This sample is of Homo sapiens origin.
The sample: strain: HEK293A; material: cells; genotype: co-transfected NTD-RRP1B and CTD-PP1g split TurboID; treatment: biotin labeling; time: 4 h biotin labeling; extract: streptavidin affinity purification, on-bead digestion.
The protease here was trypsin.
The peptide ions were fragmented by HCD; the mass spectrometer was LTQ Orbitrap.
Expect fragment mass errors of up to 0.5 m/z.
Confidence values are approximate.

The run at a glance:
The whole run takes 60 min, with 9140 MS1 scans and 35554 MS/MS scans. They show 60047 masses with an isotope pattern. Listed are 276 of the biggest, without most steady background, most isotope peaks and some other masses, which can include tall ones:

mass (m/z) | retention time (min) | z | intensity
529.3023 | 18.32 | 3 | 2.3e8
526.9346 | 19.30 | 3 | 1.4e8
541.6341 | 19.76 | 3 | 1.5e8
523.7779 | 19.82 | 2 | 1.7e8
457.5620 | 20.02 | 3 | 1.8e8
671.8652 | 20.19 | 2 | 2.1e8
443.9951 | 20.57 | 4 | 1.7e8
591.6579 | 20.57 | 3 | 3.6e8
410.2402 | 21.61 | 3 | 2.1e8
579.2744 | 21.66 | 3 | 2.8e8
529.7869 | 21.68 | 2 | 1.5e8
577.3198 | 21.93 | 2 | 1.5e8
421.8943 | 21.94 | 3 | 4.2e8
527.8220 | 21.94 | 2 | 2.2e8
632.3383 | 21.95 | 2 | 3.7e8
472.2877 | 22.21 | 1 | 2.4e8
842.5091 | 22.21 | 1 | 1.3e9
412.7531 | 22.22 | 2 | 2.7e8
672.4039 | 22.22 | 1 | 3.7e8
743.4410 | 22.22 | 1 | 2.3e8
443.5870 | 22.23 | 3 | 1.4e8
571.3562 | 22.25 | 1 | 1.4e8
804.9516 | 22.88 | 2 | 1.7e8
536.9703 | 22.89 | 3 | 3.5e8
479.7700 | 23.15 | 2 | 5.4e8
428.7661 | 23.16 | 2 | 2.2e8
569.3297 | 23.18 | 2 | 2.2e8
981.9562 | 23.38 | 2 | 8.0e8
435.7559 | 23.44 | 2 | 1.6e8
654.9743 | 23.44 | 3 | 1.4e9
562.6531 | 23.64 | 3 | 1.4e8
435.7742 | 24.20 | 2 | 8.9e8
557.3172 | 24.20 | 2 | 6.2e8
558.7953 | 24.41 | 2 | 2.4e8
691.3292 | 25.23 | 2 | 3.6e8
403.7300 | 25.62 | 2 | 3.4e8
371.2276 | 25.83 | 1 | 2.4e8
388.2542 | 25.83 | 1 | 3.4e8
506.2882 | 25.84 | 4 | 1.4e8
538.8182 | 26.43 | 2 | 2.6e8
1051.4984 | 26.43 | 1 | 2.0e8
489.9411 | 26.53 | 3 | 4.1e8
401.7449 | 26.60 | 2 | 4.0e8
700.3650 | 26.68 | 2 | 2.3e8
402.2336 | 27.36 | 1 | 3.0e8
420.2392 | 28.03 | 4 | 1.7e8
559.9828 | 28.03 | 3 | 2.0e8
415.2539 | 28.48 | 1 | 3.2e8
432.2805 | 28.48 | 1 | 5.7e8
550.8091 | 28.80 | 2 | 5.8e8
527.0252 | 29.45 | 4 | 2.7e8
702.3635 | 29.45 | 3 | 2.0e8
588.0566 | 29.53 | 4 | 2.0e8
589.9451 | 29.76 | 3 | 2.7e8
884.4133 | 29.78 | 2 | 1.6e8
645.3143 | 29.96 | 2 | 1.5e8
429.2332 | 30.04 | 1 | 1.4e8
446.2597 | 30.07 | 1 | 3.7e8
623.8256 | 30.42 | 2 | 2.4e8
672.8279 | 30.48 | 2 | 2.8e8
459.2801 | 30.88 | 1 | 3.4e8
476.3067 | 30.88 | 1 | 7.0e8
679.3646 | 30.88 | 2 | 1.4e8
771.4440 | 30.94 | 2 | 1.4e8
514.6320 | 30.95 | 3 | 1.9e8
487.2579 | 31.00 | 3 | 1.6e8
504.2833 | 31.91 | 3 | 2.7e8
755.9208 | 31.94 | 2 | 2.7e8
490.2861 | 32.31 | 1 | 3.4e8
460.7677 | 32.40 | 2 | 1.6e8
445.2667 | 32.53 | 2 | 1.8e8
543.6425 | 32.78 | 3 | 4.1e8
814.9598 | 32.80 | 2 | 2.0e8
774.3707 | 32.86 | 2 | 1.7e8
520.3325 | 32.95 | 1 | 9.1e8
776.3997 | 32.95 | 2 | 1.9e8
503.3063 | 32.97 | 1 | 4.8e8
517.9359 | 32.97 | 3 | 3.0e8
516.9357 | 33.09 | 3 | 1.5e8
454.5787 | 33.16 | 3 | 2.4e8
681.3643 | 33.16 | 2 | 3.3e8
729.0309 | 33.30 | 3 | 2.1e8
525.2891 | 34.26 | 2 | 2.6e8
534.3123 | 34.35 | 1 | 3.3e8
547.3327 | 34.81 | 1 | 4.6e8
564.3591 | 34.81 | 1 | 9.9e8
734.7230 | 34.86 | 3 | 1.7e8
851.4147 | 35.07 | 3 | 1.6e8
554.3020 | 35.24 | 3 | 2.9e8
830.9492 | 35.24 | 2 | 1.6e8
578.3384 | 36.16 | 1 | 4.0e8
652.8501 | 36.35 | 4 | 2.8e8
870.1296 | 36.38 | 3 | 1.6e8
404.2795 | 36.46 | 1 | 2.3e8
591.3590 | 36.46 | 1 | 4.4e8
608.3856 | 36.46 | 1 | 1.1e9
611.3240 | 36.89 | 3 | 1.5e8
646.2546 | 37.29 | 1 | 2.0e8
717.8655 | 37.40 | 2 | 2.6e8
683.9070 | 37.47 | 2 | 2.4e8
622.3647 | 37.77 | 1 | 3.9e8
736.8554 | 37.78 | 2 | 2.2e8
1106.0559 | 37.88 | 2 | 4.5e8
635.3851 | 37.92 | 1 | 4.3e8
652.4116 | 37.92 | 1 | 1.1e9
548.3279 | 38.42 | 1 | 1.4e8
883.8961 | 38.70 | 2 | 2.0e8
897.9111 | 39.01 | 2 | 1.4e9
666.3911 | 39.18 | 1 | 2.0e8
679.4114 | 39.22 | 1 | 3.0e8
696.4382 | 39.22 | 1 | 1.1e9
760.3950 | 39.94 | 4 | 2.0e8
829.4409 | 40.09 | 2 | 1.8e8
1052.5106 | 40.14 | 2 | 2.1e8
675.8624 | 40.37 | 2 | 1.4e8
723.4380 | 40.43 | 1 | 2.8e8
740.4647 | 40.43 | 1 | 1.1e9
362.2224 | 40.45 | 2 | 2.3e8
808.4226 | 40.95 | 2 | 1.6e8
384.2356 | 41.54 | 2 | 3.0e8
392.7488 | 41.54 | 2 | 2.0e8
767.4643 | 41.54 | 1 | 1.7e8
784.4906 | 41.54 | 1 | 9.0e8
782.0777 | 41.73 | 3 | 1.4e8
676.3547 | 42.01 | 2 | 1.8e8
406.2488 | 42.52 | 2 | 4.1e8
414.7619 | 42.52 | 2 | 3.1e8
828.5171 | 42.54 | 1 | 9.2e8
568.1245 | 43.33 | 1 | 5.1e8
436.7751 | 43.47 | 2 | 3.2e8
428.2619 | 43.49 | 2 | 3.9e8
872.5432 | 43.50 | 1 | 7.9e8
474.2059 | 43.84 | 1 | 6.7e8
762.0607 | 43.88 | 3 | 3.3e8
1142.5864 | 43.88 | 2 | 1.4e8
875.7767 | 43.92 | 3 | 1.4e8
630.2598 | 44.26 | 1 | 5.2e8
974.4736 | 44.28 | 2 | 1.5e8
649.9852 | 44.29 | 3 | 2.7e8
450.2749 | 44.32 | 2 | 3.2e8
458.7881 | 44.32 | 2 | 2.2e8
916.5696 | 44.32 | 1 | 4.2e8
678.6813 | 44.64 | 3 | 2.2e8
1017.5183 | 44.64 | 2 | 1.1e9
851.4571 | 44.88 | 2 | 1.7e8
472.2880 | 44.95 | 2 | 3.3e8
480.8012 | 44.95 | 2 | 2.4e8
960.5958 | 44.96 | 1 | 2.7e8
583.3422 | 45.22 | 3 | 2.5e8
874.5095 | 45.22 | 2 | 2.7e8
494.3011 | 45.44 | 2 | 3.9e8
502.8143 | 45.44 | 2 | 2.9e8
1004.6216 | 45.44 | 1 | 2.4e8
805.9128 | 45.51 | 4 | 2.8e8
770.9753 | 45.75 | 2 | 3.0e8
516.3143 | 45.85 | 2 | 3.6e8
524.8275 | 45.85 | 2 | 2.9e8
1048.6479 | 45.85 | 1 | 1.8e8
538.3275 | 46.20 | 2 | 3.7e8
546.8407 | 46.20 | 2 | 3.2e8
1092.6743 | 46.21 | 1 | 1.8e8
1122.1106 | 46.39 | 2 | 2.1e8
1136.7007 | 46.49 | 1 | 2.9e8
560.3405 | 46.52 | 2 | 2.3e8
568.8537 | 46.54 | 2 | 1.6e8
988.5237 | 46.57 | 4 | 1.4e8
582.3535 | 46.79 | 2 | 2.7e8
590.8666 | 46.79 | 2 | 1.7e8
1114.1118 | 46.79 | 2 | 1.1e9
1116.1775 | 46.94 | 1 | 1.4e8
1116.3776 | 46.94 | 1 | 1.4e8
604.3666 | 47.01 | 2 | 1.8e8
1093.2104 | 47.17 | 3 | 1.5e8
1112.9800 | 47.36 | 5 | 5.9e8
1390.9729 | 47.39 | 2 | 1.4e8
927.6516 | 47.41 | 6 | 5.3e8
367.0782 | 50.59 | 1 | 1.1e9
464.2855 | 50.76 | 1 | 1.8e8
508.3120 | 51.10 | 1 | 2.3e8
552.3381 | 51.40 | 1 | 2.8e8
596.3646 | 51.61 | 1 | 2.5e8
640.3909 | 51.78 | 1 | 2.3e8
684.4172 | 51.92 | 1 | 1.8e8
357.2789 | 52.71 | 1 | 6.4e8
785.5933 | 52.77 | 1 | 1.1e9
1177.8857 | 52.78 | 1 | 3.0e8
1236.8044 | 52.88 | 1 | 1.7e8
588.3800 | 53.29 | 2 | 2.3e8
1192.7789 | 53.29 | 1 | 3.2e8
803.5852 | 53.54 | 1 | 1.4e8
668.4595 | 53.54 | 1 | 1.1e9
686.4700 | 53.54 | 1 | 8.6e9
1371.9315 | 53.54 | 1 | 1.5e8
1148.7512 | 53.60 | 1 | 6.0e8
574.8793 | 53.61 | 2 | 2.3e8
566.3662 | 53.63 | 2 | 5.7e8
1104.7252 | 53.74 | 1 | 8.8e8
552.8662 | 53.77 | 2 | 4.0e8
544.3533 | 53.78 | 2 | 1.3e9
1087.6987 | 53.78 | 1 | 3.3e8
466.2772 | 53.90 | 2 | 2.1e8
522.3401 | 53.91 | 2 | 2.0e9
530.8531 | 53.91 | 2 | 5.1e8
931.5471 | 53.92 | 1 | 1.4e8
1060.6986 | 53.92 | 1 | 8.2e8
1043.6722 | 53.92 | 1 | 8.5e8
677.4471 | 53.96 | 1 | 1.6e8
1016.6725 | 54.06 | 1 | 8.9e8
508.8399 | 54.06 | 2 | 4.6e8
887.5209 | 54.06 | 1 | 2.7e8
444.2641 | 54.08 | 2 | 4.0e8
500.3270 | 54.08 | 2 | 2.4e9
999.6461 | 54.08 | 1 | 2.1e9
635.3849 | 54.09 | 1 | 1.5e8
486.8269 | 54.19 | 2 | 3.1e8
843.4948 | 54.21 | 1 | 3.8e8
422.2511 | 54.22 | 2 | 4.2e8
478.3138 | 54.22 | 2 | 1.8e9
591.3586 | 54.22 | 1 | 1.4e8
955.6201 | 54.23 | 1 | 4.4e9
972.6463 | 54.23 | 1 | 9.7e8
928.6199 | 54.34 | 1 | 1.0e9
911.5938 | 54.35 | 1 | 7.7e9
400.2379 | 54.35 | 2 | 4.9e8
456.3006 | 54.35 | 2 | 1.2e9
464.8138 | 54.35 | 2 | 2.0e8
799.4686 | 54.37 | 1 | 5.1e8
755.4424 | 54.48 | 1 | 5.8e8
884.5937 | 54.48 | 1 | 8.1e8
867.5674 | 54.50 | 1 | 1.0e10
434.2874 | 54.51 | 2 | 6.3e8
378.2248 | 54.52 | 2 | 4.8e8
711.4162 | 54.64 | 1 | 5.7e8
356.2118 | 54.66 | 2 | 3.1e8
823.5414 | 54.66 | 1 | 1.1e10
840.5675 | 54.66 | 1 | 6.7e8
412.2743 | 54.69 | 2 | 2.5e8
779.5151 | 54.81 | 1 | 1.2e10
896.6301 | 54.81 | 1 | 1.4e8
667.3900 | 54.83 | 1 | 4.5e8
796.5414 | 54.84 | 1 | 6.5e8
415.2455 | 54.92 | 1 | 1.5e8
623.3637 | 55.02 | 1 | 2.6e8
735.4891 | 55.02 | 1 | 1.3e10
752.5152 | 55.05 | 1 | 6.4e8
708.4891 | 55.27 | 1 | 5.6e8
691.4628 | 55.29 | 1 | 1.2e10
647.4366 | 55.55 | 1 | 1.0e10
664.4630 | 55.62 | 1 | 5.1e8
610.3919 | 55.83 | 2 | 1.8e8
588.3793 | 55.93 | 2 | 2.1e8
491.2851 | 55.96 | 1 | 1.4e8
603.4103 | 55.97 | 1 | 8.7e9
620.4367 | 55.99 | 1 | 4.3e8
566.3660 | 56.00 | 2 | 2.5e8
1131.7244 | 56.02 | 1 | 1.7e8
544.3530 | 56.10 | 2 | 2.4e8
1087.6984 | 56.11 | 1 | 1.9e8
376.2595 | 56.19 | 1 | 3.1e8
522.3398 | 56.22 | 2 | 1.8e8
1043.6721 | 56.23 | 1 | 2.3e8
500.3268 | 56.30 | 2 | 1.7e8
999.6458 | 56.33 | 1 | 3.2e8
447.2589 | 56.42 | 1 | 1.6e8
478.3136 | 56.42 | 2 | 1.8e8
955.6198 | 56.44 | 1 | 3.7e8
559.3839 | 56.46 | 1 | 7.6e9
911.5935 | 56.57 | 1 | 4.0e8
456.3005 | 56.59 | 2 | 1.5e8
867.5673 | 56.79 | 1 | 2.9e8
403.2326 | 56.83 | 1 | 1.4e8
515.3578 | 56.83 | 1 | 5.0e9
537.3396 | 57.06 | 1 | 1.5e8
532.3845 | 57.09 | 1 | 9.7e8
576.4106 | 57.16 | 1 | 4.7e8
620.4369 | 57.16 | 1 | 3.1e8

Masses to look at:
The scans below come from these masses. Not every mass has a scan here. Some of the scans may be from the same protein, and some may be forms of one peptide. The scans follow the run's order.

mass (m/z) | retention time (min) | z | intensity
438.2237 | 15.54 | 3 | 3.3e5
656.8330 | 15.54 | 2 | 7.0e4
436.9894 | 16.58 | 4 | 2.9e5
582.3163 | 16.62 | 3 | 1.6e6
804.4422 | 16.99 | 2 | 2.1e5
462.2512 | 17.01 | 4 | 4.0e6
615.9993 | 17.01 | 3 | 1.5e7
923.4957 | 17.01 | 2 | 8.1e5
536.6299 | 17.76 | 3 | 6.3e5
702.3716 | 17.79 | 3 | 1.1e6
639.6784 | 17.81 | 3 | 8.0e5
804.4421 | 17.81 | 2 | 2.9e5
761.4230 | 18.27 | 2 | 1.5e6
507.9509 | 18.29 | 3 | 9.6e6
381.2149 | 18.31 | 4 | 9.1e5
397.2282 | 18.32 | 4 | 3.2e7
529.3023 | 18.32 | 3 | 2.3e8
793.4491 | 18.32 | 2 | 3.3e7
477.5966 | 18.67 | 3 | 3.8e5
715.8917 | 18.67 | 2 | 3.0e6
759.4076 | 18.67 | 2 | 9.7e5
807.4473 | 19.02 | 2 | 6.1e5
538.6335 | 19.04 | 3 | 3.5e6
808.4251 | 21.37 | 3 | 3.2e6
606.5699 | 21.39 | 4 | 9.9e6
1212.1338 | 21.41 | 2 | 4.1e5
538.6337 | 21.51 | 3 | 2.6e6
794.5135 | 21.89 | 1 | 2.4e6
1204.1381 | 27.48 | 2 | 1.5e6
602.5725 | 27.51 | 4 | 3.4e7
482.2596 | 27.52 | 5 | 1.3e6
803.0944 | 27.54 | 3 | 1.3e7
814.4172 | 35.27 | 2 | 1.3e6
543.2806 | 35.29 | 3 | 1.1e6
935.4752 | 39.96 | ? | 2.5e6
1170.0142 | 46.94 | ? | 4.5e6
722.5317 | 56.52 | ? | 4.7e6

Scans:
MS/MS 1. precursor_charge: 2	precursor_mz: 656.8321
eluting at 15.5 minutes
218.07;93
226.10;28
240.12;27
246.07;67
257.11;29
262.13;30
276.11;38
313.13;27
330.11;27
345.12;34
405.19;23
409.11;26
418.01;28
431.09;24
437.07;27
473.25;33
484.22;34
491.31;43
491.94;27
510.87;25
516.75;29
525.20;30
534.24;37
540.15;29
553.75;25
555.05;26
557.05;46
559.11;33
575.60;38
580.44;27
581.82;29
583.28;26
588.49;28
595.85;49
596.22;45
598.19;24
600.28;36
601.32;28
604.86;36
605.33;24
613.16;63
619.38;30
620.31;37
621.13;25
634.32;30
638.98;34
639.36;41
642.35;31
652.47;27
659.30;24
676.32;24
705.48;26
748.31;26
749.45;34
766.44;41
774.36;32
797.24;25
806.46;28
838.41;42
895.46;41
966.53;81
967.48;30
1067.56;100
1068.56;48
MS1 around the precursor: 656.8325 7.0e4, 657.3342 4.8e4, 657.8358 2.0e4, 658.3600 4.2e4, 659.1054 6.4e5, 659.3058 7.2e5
Proposed peptide: NMTAEFKKTDK (very high)
Peak identities:
y9 1067.56
a2 218.07
y8 966.53
b2 246.07
y9 iso1 1068.56
y4 491.31
y7 895.46
y6 766.44
y9^2 534.24
y10^2 600.28
y8^2 484.22
y2 262.13
y8 iso1 967.48
y5 619.38
b3-NH3 330.11
b6-H2O 676.32

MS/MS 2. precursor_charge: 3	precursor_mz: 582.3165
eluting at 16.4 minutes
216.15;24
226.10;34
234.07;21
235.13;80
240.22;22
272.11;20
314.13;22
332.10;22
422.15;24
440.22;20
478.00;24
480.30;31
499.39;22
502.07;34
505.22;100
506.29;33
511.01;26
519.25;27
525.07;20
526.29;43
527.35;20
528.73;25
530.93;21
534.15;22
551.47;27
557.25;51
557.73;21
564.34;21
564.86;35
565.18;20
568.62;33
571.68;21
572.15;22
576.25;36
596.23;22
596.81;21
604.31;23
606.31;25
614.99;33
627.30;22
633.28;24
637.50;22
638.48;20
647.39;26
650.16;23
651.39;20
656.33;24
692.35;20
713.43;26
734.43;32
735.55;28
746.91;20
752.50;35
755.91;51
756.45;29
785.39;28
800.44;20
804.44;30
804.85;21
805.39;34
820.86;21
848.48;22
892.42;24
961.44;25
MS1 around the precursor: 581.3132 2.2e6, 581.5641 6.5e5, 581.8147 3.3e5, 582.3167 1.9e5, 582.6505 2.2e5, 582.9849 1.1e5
Proposed peptide: HPPGPAVQLNKTPSSSK (very high)
Peak identities:
y5 505.22
b2 235.13
y15^2 755.91
b6 557.25
prec-H2O^3 576.25
y7 734.43
y16^2 804.44
y6 606.31
y9 961.44
b7 656.33
y2-H2O 216.15
y8 848.48
b3-H2O 314.13
b3 332.10
y2 234.07

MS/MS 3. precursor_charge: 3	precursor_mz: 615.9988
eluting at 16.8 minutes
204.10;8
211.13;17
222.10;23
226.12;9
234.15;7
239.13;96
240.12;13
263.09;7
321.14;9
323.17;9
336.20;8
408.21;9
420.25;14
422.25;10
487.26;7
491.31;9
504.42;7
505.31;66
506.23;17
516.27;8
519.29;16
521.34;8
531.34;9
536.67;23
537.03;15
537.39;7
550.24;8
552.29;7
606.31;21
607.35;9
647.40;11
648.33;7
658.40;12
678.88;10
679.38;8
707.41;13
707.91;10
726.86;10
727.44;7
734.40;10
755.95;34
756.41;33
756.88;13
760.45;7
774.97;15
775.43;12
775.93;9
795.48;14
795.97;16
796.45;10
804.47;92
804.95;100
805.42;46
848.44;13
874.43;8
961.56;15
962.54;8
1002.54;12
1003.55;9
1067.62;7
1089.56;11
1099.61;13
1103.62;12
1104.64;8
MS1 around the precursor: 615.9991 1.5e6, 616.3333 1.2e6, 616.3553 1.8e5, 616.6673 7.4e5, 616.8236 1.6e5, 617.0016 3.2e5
Against scan 2, the neutral mass is about 101.05 Da heavier. Recurring here: scan 2's y2, y5, y6, y7, y8, y9, y15^2 and y16^2. Moved by the same mass: that scan's b2 to 336.20 (b3 here), b6 to 658.40 (b7 here).
Proposed peptide: THPPGPAVQLNKTPSSSK (very high)
Peak identities:
b2 239.13
y16^2 804.47
y5 505.31
y15^2 755.95
y6 606.31
a2 211.13
y5 iso1 506.23
y9 961.56
y16-H2O^2 795.48
y8 848.44
y14^2 707.41
b7 658.40
y10 1089.56
y13^2 678.88
y7 734.40
y3 321.14
y6 iso1 607.35
y4 408.21
y9 iso1 962.54
b3 336.20
y5-H2O 487.26
y2 234.15
y15^3 504.42

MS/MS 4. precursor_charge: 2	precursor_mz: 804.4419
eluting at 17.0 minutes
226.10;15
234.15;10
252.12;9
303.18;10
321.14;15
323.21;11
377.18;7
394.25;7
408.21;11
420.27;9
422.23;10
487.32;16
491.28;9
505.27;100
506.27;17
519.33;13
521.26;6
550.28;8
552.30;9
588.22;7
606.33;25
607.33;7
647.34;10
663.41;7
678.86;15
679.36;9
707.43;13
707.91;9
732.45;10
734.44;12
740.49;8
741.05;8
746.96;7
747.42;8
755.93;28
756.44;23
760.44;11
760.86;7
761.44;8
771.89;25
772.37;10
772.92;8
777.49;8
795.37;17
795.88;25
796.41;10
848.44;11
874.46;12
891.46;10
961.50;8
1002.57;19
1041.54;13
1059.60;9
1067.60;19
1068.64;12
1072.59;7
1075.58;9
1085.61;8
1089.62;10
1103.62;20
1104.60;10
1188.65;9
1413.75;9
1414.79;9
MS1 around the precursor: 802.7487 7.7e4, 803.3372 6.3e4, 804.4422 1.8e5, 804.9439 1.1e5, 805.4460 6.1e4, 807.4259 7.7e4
Relative to scan 2, the neutral mass is about 137.06 Da lighter. Recurring here: scan 2's y5, y6, y7, y8, y9 and y15^2. Shifted by that mass: that scan's b6 to 420.27 (b5 here), b7 to 519.33 (b6 here).
Proposed peptide: PPGPAVQLNKTPSSSK (very high)
Peak identities:
y5 505.27
y15^2 755.93
y6 606.33
b11 1103.62
b10 1002.57
y5 iso1 506.27
prec-H2O^2 795.37
y3 321.14
y13^2 or b14-H2O^2 678.86
b6 519.33
y14^2 707.43
b9 874.46
y7 734.44
b8 760.44
y8 848.44
y4 408.21
y10 1089.62
b11 iso1 1104.60
a8 732.45
b7 647.34
y3-H2O 303.18
y2 or b3-H2O 234.15
a6 491.28
b5 420.27
y14 1413.75
y14 iso1 1414.79
b11^2 552.30
b3 252.12
a11 1075.58
y11 1188.65
y9 961.50
b11-H2O 1085.61
y10-NH3 1072.59
y15-H2O^2 746.96
y6 iso1 607.33
y6-H2O 588.22

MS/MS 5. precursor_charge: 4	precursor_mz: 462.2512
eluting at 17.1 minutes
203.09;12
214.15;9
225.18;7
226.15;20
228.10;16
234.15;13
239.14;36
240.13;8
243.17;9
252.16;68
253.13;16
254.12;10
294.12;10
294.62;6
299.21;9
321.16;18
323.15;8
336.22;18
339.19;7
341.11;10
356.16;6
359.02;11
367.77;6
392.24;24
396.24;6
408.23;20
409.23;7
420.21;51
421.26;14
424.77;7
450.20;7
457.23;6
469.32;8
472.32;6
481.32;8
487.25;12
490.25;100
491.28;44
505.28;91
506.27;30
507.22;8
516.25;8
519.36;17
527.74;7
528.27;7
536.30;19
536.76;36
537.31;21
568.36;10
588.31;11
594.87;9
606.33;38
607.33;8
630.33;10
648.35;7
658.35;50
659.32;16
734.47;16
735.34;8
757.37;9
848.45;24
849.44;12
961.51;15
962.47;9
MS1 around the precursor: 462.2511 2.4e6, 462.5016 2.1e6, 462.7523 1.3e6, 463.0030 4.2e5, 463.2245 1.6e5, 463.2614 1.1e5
The same neutral mass as scan 3, in a different charge state and at about the same time. Recurring here: that scan's y2, y3, y4, y5, y6, y7, y8 and y9.
Proposed peptide: THPPGPAVQLNKTPSSSK (very high)
Peak identities:
b5 490.25
y5 505.28
b7 658.35
b5 iso1 491.28
y6 606.33
b2 239.14
y5 iso1 506.27
y8 848.45
y4 408.23
y3 321.16
b3 336.22
y7 734.47
b7 iso1 659.32
y9 961.51
y2 234.15
y5-H2O 487.25
y8 iso1 849.44
y6-H2O 588.31
b6^2 294.12
y12^2 or a7 630.33
y11^2 594.87
y9 iso1 962.47
b8 757.37
y7 iso1 735.34
y6 iso1 607.33
y9^2 481.32
y8^2 424.77
y4 iso1 409.23
y7^2 367.77

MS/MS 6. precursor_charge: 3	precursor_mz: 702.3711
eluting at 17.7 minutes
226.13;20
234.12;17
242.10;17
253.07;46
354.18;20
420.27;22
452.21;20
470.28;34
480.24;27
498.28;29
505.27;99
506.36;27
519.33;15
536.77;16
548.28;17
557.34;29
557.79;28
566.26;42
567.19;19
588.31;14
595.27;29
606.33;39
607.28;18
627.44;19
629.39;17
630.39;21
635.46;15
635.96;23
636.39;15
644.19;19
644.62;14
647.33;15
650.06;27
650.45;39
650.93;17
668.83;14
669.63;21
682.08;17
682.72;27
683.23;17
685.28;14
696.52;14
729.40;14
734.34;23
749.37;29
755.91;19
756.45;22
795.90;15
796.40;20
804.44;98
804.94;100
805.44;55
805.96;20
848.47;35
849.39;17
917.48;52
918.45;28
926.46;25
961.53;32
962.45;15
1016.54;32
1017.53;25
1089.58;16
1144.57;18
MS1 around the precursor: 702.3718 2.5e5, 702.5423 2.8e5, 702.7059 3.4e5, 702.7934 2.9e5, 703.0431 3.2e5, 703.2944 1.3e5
Against scan 5, the neutral mass is about 259.12 Da heavier. The peaks in common include that scan's y2, y5, y6, y7, y8 and y9. Moved by the same mass: scan 5's b2 to 498.28 (b5 here), b3 to 595.27 (b6 here), b5 to 749.37 (b8 here), b7 to 917.48 (b10 here), b8 to 1016.54 (b11 here).
Proposed peptide: STATHPPGPAVQLNKTPSSSK (very high)
Peak identities:
y16^2 804.94
y5 505.27
b10 917.48
y5^2 253.07
y6 606.33
y8 848.47
a5 470.28
y9 961.53
b11 1016.54
b8 749.37
b6 595.27
b5 498.28
b10 iso1 918.45
y5 iso1 506.36
b5-H2O 480.24
b11 iso1 1017.53
y7 734.34
y12^2 630.39
y15^2 755.91
b12 1144.57
y6 iso1 607.28
y2 234.12
b3-H2O 242.10
b13^2 629.39
y10 1089.58
y9 iso1 962.45
y6-H2O 588.31
prec-H2O^3 696.52

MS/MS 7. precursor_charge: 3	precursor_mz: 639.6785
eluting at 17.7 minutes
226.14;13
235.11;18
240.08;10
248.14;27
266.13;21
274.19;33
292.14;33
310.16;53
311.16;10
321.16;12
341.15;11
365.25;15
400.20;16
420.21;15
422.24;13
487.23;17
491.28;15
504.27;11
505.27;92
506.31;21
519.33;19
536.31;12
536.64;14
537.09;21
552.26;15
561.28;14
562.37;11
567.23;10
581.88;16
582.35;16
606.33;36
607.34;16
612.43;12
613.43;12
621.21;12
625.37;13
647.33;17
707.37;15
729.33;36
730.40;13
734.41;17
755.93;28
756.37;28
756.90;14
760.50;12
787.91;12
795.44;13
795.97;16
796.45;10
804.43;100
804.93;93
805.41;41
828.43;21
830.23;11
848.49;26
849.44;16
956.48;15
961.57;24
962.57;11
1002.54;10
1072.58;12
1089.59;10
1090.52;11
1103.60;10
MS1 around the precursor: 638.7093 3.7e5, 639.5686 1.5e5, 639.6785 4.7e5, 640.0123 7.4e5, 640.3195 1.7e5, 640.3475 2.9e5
Compared with scan 5, the neutral mass is about 71.04 Da heavier. Recurring here: scan 5's y3, y5, y6, y7, y8 and y9. Shifted by that mass: scan 5's b2 to 310.16 (b3 here), b5 to 561.28 (b6 here), b7 to 729.33 (b8 here), b8 to 828.43 (b9 here).
Proposed peptide: ATHPPGPAVQLNKTPSSSK (very high)
Peak identities:
y16^2 804.43
y5 505.27
b3 310.16
y6 606.33
b8 729.33
b3-H2O 292.14
y8 848.49
y9 961.57
b9 828.43
y5 iso1 506.31
y7 734.41
y8 iso1 849.44
y6 iso1 607.34
y14^2 or b14^2 707.37
b8^2 365.25
b10 956.48
b6 561.28
b8 iso1 730.40
y10-NH3 1072.58
y3 321.16
y9 iso1 962.57
b5 504.27
y10 1089.59

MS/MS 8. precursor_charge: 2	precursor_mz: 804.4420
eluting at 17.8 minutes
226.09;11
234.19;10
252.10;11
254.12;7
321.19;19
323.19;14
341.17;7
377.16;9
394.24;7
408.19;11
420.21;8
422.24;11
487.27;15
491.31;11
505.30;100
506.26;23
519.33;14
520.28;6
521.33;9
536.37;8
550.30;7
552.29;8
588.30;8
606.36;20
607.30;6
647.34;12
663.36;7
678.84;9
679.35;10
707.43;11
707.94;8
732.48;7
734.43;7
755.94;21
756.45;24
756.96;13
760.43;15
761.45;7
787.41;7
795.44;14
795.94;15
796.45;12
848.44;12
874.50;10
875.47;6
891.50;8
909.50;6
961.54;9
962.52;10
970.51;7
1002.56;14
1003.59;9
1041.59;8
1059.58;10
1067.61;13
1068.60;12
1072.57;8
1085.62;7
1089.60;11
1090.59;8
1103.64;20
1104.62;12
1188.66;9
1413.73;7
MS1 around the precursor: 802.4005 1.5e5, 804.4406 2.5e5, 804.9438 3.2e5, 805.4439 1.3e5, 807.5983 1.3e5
The same precursor as scan 4. The peaks in common include scan 4's y7, y8, y9, y10, y11, y14, y14^2 and y15^2.
Proposed peptide: PPGPAVQLNKTPSSSK (very high)
Peak identities:
y5 505.30
y5 iso1 506.26
y15^2 755.94
y6 606.36
b11 1103.64
y3 321.19
y5-H2O 487.27
b8 760.43
b10 1002.56
b6 519.33
prec-H2O^2 795.44
b11 iso1 1104.62
y8 848.44
b7 647.34
y10 1089.60
y4 408.19
y14^2 707.43
a6 491.31
b3 252.10
y2 234.19
b9 874.50
y9 961.54
y13^2 or b14-H2O^2 678.84
y11 1188.66
b10 iso1 1003.59
y10-NH3 1072.57
y6-H2O 588.30
y10-H2O^2 536.37
b5 420.21
b11^2 552.29
y10 iso1 1090.59
b11-H2O 1085.62
b8 iso1 761.45
y7 734.43
y14 1413.73
a8 732.48
y6 iso1 607.30
b9 iso1 875.47
b6 iso1 520.28

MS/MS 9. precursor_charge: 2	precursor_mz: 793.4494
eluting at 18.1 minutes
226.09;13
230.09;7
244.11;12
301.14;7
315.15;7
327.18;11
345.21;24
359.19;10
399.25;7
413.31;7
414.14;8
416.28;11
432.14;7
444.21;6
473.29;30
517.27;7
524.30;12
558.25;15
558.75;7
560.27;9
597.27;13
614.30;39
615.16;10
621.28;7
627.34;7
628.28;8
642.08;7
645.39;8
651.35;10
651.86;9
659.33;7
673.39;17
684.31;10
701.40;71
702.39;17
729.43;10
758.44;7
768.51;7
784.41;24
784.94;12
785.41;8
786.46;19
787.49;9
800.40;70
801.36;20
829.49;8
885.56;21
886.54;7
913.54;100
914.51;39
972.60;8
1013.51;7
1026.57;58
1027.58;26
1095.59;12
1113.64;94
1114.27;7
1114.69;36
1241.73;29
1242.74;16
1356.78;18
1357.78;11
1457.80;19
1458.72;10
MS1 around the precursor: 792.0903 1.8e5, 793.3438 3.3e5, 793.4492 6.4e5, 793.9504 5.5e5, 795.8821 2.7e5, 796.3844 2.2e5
Proposed peptide: KTDKSILVSPTGPSR (very high)
Peak identities:
y9 913.54
y11 1113.64
y7 701.40
y8 800.40
y10 1026.57
y6 614.30
y9 iso1 914.51
b4 473.29
y12 1241.73
y10 iso1 1027.58
b3 345.21
prec-H2O^2 784.41
b8 885.56
y8 iso1 801.36
b7 786.46
y14 1457.80
y13 1356.78
b6 673.39
y7 iso1 702.39
y12 iso1 1242.74
y6-NH3 597.27
y2-H2O 244.11
y11-H2O 1095.59
y13 iso1 1357.78
b3-H2O 327.18
y4 416.28
y14 iso1 1458.72
y7-NH3 684.31
y14^2 729.43
y3 359.19
y6 iso1 615.16
b7 iso1 787.49
b5 560.27
a6 645.39
b9 972.60
b8 iso1 886.54
y4-NH3 399.25
a7 758.44
b7-H2O 768.51
y12^2 621.28
y5 517.27
b2 230.09

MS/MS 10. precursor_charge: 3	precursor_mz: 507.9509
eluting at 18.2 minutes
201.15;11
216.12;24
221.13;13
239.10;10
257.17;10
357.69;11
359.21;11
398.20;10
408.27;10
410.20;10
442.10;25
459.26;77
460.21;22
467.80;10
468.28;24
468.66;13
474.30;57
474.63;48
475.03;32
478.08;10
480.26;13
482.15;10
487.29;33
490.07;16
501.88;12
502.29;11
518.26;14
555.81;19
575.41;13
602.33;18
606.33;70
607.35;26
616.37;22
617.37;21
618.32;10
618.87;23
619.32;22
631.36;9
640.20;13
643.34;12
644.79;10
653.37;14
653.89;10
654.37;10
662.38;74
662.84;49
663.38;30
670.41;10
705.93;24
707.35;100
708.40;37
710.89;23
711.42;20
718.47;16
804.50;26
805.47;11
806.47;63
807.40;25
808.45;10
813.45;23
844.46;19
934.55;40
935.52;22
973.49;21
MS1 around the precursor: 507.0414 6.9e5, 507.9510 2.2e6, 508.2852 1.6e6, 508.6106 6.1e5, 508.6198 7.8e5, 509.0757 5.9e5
Proposed peptide: TPSSSKKVTFGLNR (very high)
Peak identities:
y6 707.35
y4 459.26
y12^2 662.38
y5 606.33
y7 806.47
y13^3 474.30
y8 934.55
y6 iso1 708.40
y5 iso1 607.35
y7 iso1 807.40
y13^2 710.89
y11^2 618.87
y8 iso1 935.52
y10^2 575.41
prec-H2O^3 502.29
y8^2 467.80
b8^2 408.27

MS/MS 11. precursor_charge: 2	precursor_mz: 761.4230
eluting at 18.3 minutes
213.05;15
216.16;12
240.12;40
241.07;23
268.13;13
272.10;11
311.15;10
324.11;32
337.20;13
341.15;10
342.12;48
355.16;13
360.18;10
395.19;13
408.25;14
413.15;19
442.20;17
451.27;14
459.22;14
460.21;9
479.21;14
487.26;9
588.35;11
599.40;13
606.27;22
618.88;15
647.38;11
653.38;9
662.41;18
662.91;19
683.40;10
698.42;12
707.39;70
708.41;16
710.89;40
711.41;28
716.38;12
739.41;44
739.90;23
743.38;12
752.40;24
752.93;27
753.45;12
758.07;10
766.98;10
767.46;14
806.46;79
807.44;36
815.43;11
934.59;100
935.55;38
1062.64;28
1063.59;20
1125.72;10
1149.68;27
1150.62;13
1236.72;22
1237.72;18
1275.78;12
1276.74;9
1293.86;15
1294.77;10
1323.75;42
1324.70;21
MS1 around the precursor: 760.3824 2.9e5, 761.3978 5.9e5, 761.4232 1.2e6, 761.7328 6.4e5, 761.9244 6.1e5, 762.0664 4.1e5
Same neutral mass as scan 10, at another charge and at about the same time. Shared peaks include scan 10's y4, y5, y6, y7, y8, y11^2, y12^2 and y13^2.
Proposed peptide: TPSSSKKVTFGLNR (very high)
Peak identities:
y8 934.59
y7 806.46
y6 707.39
y12 1323.75
y13^2 710.89
y8 iso1 935.55
y7 iso1 807.44
y9 1062.64
y10 1149.68
prec-H2O^2 752.40
y5 606.27
y11 1236.72
y12 iso1 1324.70
y12^2 662.41
y11 iso1 1237.72
b5-H2O 442.20
y6 iso1 708.41
y11^2 618.88
y4 459.22
b8^2 408.25
y10 iso1 1150.62
b3-H2O 268.13
b4-H2O 355.16
b7-H2O 698.42
b7 716.38
y2-NH3 272.10
b6 588.35
b8 815.43
b5 460.21

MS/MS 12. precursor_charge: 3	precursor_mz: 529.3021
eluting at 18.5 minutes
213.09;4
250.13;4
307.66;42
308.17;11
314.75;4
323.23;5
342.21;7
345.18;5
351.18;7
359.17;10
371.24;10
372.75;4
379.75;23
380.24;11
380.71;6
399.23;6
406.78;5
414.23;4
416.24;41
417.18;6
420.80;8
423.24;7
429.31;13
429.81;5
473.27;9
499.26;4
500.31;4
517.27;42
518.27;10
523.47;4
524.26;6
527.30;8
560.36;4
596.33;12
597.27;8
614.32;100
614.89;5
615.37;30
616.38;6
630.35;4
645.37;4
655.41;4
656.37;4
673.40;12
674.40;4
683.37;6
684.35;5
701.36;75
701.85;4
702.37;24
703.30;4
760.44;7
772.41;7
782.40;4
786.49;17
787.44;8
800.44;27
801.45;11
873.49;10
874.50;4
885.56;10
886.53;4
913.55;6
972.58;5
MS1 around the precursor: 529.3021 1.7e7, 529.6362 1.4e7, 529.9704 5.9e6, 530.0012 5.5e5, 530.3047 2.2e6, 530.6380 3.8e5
Same neutral mass as scan 9, at another charge and at about the same time. The peaks in common include that scan's b9, y3, y4, y5, y6, y7, y8 and y9.
Proposed peptide: KTDKSILVSPTGPSR (very high)
Peak identities:
y6 614.32
y7 701.36
y5 517.27
y6^2 307.66
y4 416.24
y8 800.44
b7 786.49
y6-H2O 596.33
b6 673.40
y8 iso1 801.45
y5 iso1 518.27
y3 359.17
b8 885.56
b4 473.27
b7 iso1 787.44
y7^2 351.18
y4-NH3 399.23
y7-H2O 683.37
y4 iso1 417.18
y9 913.55
b3 345.18
b9 972.58
b6-H2O 655.41
y8-H2O 782.40
b8 iso1 886.53
b5 560.36
b2-NH3 213.09
b6 iso1 674.40
y5-H2O 499.26

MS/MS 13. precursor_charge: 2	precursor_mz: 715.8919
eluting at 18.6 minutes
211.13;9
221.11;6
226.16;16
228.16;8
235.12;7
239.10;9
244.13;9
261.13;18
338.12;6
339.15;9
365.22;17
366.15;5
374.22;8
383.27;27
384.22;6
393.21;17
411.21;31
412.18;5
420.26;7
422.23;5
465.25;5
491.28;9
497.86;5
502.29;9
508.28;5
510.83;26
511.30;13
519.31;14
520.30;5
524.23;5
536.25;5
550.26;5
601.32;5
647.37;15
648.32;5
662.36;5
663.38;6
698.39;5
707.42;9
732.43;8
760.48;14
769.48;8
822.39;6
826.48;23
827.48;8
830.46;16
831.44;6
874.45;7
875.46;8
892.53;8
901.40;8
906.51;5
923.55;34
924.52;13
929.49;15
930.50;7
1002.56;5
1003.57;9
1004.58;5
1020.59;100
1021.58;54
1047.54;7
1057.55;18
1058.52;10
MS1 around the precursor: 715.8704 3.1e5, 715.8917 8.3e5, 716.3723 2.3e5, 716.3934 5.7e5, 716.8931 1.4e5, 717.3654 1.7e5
Proposed peptide: TATHPPGPAVQLNK (very high)
Peak identities:
y10 1020.59
y10 iso1 1021.58
y9 923.55
b4 411.21
a4 383.27
y10^2 510.83
y8 826.48
b11 1057.55
y2 261.13
b4-H2O 393.21
b9 830.46
b10 929.49
y9 iso1 924.52
b11 iso1 1058.52
y10-NH3 1003.57
y2-NH3 244.13
y4 502.29
y7 769.48
y8 iso1 827.48
y3 374.22
b10 iso1 930.50
b9 iso1 831.44
y5 601.32
y9-NH3 906.51
b7 662.36
y10-H2O 1002.56
b5 508.28
y10-NH3 iso1 1004.58
b4 iso1 412.18

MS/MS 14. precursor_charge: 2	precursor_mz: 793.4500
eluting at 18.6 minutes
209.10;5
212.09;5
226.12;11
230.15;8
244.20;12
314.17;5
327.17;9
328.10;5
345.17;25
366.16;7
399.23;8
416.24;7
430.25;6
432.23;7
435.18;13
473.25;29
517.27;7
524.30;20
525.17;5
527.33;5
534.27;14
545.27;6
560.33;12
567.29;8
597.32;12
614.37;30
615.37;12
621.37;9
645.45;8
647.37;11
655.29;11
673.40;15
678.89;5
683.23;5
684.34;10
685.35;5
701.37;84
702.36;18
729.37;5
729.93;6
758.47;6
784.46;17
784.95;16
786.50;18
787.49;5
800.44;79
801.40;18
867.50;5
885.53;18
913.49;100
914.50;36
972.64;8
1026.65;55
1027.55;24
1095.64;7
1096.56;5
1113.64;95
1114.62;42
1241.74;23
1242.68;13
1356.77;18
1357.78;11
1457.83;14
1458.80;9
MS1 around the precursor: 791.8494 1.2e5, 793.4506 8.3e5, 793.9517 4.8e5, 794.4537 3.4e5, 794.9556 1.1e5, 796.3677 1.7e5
The same neutral mass as scan 12, at another charge and at about the same time. The peaks in common include scan 12's b8, b9, y4, y5, y6, y7, y8 and y9.
Proposed peptide: KTDKSILVSPTGPSR (very high)
Peak identities:
y9 913.49
y11 1113.64
y7 701.37
y8 800.44
y10 1026.65
y11 iso1 1114.62
y9 iso1 914.50
y6 614.37
b4 473.25
b3 345.17
y10 iso1 1027.55
y12 1241.74
b7 786.50
b8 885.53
y7 iso1 702.36
y13 1356.77
y8 iso1 801.40
prec-H2O^2 784.46
b6 673.40
y14 1457.83
y12 iso1 1242.68
b5 560.33
y6-NH3 597.32
y6 iso1 615.37
y2-H2O 244.20
b6-H2O 655.29
y13 iso1 1357.78
y7-NH3 684.34
y14 iso1 1458.80
b3-H2O 327.17
y12^2 621.37
b2 230.15
b9 972.64
y4-NH3 399.23
a6 645.45
y5 517.27
y4 416.24
y11-H2O 1095.64
a7 758.47
b7 iso1 787.49
y14^2 729.37
b8-H2O 867.50
y7-NH3 iso1 685.35
y13^2 678.89
y7-H2O 683.23
b2-H2O 212.09

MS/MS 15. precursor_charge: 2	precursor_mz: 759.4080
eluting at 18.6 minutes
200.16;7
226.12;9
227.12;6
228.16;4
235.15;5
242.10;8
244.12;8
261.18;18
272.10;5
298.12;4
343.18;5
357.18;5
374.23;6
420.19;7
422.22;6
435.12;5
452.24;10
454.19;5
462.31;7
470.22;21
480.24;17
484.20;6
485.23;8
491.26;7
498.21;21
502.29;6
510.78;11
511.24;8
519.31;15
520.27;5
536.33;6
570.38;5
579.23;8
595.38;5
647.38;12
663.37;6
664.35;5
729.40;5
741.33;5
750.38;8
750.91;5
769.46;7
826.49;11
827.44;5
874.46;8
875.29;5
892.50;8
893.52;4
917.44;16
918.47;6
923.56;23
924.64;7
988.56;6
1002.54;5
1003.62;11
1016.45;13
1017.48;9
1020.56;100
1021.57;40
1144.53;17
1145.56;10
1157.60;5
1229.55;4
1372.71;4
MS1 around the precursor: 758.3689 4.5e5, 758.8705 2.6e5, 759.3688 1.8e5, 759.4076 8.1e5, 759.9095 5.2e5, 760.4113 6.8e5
Relative to scan 13, this peptide measures about 87.03 Da heavier. The two peak together, so the shorter may have broken off the longer in the ion source. Shared peaks include scan 13's y2, y3, y4, y7, y8, y9, y10 and y10^2. Shifted by that mass: that scan's b4 to 498.21 (b5 here), b5 to 595.38 (b6 here), b9 to 917.44 (b10 here), b10 to 1016.45 (b11 here), b11 to 1144.53 (b12 here).
Proposed peptide: STATHPPGPAVQLNK (very high)
Peak identities:
y10 1020.56
y10 iso1 1021.57
y9 923.56
a5 470.22
b5 498.21
y2 261.18
b5-H2O 480.24
b12 1144.53
b10 917.44
b11 1016.45
y10^2 510.78
y10-NH3 1003.62
y8 826.49
b12 iso1 1145.56
b11 iso1 1017.48
prec-H2O^2 750.38
y4-NH3 485.23
y2-NH3 244.12
b3-H2O 242.10
y9^2 462.31
y9 iso1 924.64
y7 769.46
y3 374.23
y4-H2O 484.20
b10 iso1 918.47
a11 988.56
y4 502.29
b4-H2O 343.18
y10-H2O 1002.54
y11 1157.60
y8 iso1 827.44
b6 595.38
y3-NH3 357.18

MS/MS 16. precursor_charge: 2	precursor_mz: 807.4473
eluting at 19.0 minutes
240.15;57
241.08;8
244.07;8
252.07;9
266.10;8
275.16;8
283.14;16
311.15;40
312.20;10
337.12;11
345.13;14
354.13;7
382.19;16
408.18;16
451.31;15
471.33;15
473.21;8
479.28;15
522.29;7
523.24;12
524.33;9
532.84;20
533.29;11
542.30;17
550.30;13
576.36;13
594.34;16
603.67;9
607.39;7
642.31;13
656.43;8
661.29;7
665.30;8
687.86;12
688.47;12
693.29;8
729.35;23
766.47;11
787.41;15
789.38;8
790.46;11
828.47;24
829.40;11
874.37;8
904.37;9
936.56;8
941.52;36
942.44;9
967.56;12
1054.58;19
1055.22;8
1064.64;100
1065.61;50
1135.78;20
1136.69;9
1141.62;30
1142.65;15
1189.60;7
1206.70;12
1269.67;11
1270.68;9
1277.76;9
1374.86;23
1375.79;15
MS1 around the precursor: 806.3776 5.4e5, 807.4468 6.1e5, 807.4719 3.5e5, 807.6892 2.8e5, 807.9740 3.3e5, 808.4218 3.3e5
Compared with scan 14, the neutral mass is about 27.99 Da heavier. The peaks in common include that scan's b3 and b4. Shifted by that mass: scan 14's y6 to 642.31, y7 to 729.35, y8 to 828.47, y9 to 941.52, y10 to 1054.58.
Proposed peptide: KTDKSILVSPTGPS[Formyl]R (low) or KTDKSILVSPT[Formyl]GPSR (very low)
These differ only in where the modification sits.
Peak identities, taking the likeliest candidate:
y9 941.52
y11 1141.62
y8 828.47
y7 729.35
y10 1054.58
b5-H2O 542.30
y9^2 471.33
y11 iso1 1142.65
b3 345.13
y6 642.31
y12 1269.67
y8 iso1 829.40
y9 iso1 942.44
y12 iso1 1270.68
b4 473.21
b6-NH3 656.43
y13^2 693.29

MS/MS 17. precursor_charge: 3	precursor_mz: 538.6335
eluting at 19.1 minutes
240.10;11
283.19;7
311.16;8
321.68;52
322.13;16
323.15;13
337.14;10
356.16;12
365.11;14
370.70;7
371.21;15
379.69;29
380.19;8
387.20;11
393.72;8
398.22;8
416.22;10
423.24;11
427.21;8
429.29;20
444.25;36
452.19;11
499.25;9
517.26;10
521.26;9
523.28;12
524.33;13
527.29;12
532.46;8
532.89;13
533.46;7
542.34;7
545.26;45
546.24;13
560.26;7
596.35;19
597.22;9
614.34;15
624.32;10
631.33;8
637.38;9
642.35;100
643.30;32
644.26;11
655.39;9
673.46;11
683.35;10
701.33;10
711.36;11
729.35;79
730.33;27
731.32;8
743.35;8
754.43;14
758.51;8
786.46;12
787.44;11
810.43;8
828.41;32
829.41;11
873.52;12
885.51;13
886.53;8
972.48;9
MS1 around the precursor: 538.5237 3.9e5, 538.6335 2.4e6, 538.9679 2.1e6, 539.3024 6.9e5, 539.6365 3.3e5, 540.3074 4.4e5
Against scan 14, the neutral mass is about 27.99 Da heavier. The peaks in common include that scan's b5, b6, b7, b8 and b9. Shifted by that mass: that scan's y4 to 444.25, y5 to 545.26, y6 to 642.35, y7 to 729.35, y8 to 828.41.
Proposed peptide: KTDKSILVSPTGPS[Formyl]R (high)
Peak identities:
y6 642.35
y7 729.35
y6^2 321.68
y5 545.26
y4 444.25
y8 828.41
y6 iso1 643.30
y7 iso1 730.33
b12^2 614.34
y7^2 365.11
y5 iso1 546.24
prec-H2O^3 532.89
b8 885.51
b7 786.46
y5-H2O 527.29
b6 673.46
y3 387.20
b14-H2O^2 or y7-H2O 711.36
y8 iso1 829.41
y6-H2O 624.32
b6-H2O 655.39
b9 972.48
b7^2 393.72
b8 iso1 886.53
y4-NH3 427.21
y14^2 743.35
b5 560.26
b5-H2O 542.34

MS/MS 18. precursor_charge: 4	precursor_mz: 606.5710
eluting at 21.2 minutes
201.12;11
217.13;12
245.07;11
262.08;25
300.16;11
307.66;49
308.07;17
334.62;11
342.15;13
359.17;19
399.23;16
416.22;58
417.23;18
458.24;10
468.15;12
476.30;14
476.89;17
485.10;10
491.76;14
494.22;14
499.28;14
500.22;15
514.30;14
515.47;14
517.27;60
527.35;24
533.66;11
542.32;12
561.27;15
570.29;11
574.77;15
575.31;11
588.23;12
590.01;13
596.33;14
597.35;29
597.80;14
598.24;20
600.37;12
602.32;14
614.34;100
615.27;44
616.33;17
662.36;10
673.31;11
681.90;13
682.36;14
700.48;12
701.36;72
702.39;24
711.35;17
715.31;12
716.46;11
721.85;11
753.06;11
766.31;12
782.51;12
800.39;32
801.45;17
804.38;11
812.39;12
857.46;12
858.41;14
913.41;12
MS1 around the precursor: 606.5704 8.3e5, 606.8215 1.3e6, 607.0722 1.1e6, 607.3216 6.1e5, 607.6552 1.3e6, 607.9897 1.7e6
Relative to scan 14, the neutral mass is about 837.37 Da heavier. Shared peaks include scan 14's y4, y5, y6, y7, y8 and y9.
Proposed peptide: NM[Oxidation]TAEFKKTDKSILVSPTGPSR (very high)
Peak identities:
y6 614.34
y7 701.36
y5 517.27
y4 416.22
y6^2 307.66
y6 iso1 615.27
y8 800.39
b2 or y2 262.08
y7 iso1 702.39
y3 359.17
y4 iso1 417.23
y8 iso1 801.45
y4-NH3 399.23
y5-NH3 500.22
y5-H2O 499.28
y6-H2O 596.33
y3-NH3 342.15
b14^2 812.39
y16^2 857.46
y9 913.41
b2-NH3 or y2-NH3 245.07

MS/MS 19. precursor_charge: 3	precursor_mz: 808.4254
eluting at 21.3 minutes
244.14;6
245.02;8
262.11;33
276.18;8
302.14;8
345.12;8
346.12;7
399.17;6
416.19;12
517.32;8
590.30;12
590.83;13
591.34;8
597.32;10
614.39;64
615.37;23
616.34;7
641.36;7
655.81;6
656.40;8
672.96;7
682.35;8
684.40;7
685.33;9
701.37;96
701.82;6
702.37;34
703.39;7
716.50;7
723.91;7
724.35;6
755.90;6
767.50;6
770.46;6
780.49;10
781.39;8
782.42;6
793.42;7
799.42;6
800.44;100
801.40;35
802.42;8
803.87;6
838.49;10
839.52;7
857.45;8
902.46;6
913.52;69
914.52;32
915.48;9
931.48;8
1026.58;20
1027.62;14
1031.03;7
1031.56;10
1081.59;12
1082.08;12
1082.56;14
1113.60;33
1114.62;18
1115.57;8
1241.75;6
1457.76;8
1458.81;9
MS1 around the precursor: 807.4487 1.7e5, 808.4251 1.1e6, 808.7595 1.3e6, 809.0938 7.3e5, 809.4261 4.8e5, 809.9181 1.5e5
The same neutral mass as scan 18, at another charge and at about the same time. Recurring here: that scan's y4, y5, y6, y7, y8, y9 and y16^2.
Proposed peptide: NM[Oxidation]TAEFKKTDKSILVSPTGPSR (very high)
Peak identities:
y8 800.44
y7 701.37
y9 913.52
y6 614.39
y8 iso1 801.40
y11 1113.60
b2 or y2 262.11
y9 iso1 914.52
y6 iso1 615.37
y10 1026.58
y11 iso1 1114.62
y10 iso1 1027.62
b20^2 or y20^2 1081.59
y4 416.19
y19^2 1031.56
y6-NH3 597.32
b7 838.49
y14 iso1 1458.81
y14 1457.76
b3-H2O 345.12
y5 517.32
b2-NH3 245.02
y17^2 931.48
y16^2 857.45
y15^2 793.42
y7-NH3 684.40
y12 1241.75
b11^2 655.81
y4-NH3 399.17
b13^2 755.90
y21^3 770.46

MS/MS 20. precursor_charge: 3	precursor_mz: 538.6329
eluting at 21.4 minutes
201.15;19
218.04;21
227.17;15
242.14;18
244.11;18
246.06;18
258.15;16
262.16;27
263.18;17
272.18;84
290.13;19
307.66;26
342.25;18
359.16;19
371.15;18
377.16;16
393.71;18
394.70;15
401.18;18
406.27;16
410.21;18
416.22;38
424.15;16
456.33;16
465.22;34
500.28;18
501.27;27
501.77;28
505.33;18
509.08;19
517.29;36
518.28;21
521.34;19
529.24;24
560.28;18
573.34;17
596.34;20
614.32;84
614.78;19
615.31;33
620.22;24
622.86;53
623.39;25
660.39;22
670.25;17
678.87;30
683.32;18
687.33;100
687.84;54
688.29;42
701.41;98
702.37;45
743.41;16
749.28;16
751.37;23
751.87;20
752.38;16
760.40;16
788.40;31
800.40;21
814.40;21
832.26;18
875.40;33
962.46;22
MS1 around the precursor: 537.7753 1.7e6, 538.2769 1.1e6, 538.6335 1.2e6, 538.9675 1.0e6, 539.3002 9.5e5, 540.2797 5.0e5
Proposed peptide: KT[Formyl]DKSILVSPTGPSR (low) or KTDKS[Formyl]ILVSPTGPSR (very low) or [Formyl]-KTDKSILVSPTGPSR (very low) or K[Formyl]TDKSILVSPTGPSR (very low)
These differ only in where the modification sits.
Peak identities, taking the likeliest candidate:
y7 or b6 701.41
b7^3 272.18
y6 614.32
y4 416.22
y5 517.29
y13^2 678.87
y2 262.16
b4 501.27
y6^2 307.66
y8 800.40
b7 814.40
y6-H2O 596.34
y3 359.16
y8^2 401.18
a5 560.28
y5-NH3 500.28
y7-H2O or b6-H2O 683.32
y2-H2O 244.11
y14^2 743.41
b2 258.15

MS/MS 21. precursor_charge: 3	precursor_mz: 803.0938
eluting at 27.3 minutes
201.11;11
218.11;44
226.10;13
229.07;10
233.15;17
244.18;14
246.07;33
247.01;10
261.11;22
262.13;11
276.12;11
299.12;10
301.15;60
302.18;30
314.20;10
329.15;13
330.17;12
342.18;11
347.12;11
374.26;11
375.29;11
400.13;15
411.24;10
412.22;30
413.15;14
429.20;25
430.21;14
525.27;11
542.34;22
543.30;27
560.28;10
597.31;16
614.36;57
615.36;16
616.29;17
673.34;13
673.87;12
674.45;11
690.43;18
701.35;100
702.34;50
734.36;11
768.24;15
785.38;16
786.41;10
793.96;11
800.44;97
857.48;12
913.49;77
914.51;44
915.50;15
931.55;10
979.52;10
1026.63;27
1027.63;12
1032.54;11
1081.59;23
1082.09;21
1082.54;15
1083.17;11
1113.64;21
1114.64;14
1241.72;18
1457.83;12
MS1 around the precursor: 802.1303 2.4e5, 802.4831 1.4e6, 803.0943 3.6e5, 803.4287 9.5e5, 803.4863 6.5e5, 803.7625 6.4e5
Against scan 19, the neutral mass is about 15.99 Da lighter. The peaks in common include that scan's y7, y8, y9, y10, y11, y12, y14 and y16^2.
Proposed peptide: NMTAEFKKTDKSILVSPTGPSR (very high)
Peak identities:
y7 701.35
y8 800.44
y9 913.49
y6 614.36
y7 iso1 702.34
a2 218.11
y9 iso1 914.51
b2 246.07
y10 1026.63
y20^2 1081.59
y11 1113.64
y12 1241.72
y6 iso1 615.36
y6-NH3 597.31
b4-H2O 400.13
y2-H2O 244.18
y11 iso1 1114.64
b3-H2O 329.15
y10 iso1 1027.63
y14 1457.83
y16^2 857.48
y3-NH3 342.18
y2 262.13
b3 347.12
b2-NH3 229.07

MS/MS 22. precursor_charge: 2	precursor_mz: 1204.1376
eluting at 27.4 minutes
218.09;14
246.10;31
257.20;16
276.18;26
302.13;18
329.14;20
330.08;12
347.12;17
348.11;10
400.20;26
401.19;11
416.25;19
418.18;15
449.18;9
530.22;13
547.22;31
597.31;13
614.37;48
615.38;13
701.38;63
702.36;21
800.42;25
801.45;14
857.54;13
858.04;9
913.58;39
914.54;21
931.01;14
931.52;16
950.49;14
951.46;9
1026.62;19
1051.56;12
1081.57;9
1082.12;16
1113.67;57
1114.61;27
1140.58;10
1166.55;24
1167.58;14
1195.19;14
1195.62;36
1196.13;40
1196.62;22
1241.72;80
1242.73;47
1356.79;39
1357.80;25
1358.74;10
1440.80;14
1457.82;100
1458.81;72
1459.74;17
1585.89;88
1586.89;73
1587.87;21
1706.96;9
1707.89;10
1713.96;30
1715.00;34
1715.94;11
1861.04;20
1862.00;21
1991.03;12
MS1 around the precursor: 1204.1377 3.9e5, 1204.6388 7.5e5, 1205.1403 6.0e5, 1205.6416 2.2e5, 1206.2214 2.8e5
Same neutral mass as scan 21, in a different charge state and at about the same time. The peaks in common include scan 21's y8, y9, y10, y11, y12, y14, y16^2 and y20^2.
Proposed peptide: NMTAEFKKTDKSILVSPTGPSR (very high)
Peak identities:
y14 1457.82
y15 1585.89
y12 1241.72
y15 iso1 1586.89
y14 iso1 1458.81
y7 701.38
y11 1113.67
y6 614.37
y12 iso1 1242.73
y13 1356.79
y9 913.58
prec-H2O^2 1195.62
y16 iso1 1715.00
b5 547.22
b2 246.10
y16 1713.96
y11 iso1 1114.61
b4-H2O 400.20
y8 800.42
y13 iso1 1357.80
b10 1166.55
y17 iso1 1862.00
y7 iso1 702.36
y9 iso1 914.54
y17 1861.04
b3-H2O 329.14
y10 1026.62
y4 416.25
b3 347.12
y17^2 931.52
b4 418.18
b10 iso1 1167.58
b8 950.49
a2 218.09
y8 iso1 801.45
y14-NH3 1440.80
y6-NH3 597.31
b5-NH3 530.22
y16^2 857.54
y6 iso1 615.38
b9 1051.56
b15 iso1 1707.89
y20^2 1081.57
b8 iso1 951.46
b15 1706.96

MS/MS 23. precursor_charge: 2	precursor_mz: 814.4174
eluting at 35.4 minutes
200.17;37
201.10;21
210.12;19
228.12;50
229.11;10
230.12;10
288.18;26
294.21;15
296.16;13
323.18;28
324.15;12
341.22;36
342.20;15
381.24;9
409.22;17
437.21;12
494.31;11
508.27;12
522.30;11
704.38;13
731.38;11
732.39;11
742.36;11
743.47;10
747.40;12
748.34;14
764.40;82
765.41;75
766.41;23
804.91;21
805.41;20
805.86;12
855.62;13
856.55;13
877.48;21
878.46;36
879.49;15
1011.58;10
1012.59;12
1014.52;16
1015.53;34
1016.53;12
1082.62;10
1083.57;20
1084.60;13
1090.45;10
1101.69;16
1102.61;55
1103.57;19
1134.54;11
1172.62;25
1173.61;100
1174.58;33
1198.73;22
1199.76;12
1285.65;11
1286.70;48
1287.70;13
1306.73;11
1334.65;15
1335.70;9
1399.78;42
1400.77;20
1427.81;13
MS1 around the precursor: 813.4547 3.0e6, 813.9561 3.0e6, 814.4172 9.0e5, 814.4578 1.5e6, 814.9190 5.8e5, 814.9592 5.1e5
Proposed peptide: VTFGLNRNMTAEFK (high)
Peak identities:
b9-H2O 1015.53
prec-H2O^2 805.41
y2 294.21
b12 1334.65
y12 1427.81
b10 1134.54
y4 494.31
b12 iso1 1335.70

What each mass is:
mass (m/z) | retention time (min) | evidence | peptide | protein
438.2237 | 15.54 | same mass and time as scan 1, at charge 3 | NMTAEFKKTDK | RRP1B
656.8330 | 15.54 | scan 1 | NMTAEFKKTDK | RRP1B
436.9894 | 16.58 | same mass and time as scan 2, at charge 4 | HPPGPAVQLNKTPSSSK | RRP1B
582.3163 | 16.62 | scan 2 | HPPGPAVQLNKTPSSSK | RRP1B
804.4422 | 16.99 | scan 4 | PPGPAVQLNKTPSSSK | RRP1B
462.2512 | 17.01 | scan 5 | THPPGPAVQLNKTPSSSK | RRP1B
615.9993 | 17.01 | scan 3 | THPPGPAVQLNKTPSSSK | RRP1B
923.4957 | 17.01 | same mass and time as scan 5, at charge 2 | THPPGPAVQLNKTPSSSK | RRP1B
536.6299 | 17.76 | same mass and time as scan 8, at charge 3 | PPGPAVQLNKTPSSSK | RRP1B
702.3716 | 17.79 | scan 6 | STATHPPGPAVQLNKTPSSSK | RRP1B
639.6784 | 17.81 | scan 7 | ATHPPGPAVQLNKTPSSSK | RRP1B
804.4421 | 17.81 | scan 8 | PPGPAVQLNKTPSSSK | RRP1B
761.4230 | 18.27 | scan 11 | TPSSSKKVTFGLNR | RRP1B
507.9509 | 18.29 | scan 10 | TPSSSKKVTFGLNR | RRP1B
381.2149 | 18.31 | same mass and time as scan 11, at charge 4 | TPSSSKKVTFGLNR | RRP1B
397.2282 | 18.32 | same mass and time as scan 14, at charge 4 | KTDKSILVSPTGPSR | RRP1B
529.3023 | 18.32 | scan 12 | KTDKSILVSPTGPSR | RRP1B
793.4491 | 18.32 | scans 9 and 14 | KTDKSILVSPTGPSR | RRP1B
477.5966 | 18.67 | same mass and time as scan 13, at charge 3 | TATHPPGPAVQLNK | RRP1B
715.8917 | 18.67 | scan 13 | TATHPPGPAVQLNK | RRP1B
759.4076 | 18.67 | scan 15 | STATHPPGPAVQLNK | RRP1B
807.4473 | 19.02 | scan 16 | KTDKSILVSPTGPS[Formyl]R (uncertain) | RRP1B, if the peptide is right
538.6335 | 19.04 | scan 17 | KTDKSILVSPTGPS[Formyl]R | RRP1B
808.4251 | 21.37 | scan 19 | NM[Oxidation]TAEFKKTDKSILVSPTGPSR | RRP1B
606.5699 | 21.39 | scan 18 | NM[Oxidation]TAEFKKTDKSILVSPTGPSR | RRP1B
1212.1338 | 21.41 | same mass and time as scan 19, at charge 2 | NM[Oxidation]TAEFKKTDKSILVSPTGPSR | RRP1B
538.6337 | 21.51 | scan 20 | KT[Formyl]DKSILVSPTGPSR (site uncertain) | RRP1B
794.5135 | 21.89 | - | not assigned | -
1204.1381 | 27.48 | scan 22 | NMTAEFKKTDKSILVSPTGPSR | RRP1B
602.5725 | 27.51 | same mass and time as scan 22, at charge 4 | NMTAEFKKTDKSILVSPTGPSR | RRP1B
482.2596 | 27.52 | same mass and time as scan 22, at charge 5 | NMTAEFKKTDKSILVSPTGPSR | RRP1B
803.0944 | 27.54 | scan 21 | NMTAEFKKTDKSILVSPTGPSR | RRP1B
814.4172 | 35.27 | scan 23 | VTFGLNRNMTAEFK | RRP1B
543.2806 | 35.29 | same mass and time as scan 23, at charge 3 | VTFGLNRNMTAEFK | RRP1B
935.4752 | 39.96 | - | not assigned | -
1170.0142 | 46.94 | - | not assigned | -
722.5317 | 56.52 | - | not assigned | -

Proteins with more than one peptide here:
- Scans 1, 2, 3, 4, 5, 6, 7, 8, 9, 10, 11, 12, 13, 14, 15, 17, 18, 19, 20, 21, 22 and 23: 12 peptides of Ribosomal RNA processing protein 1 homolog B (RRP1B, Q14684). These scans cover residues 662-712 of its 758 residues. Scan 16 may belong here too.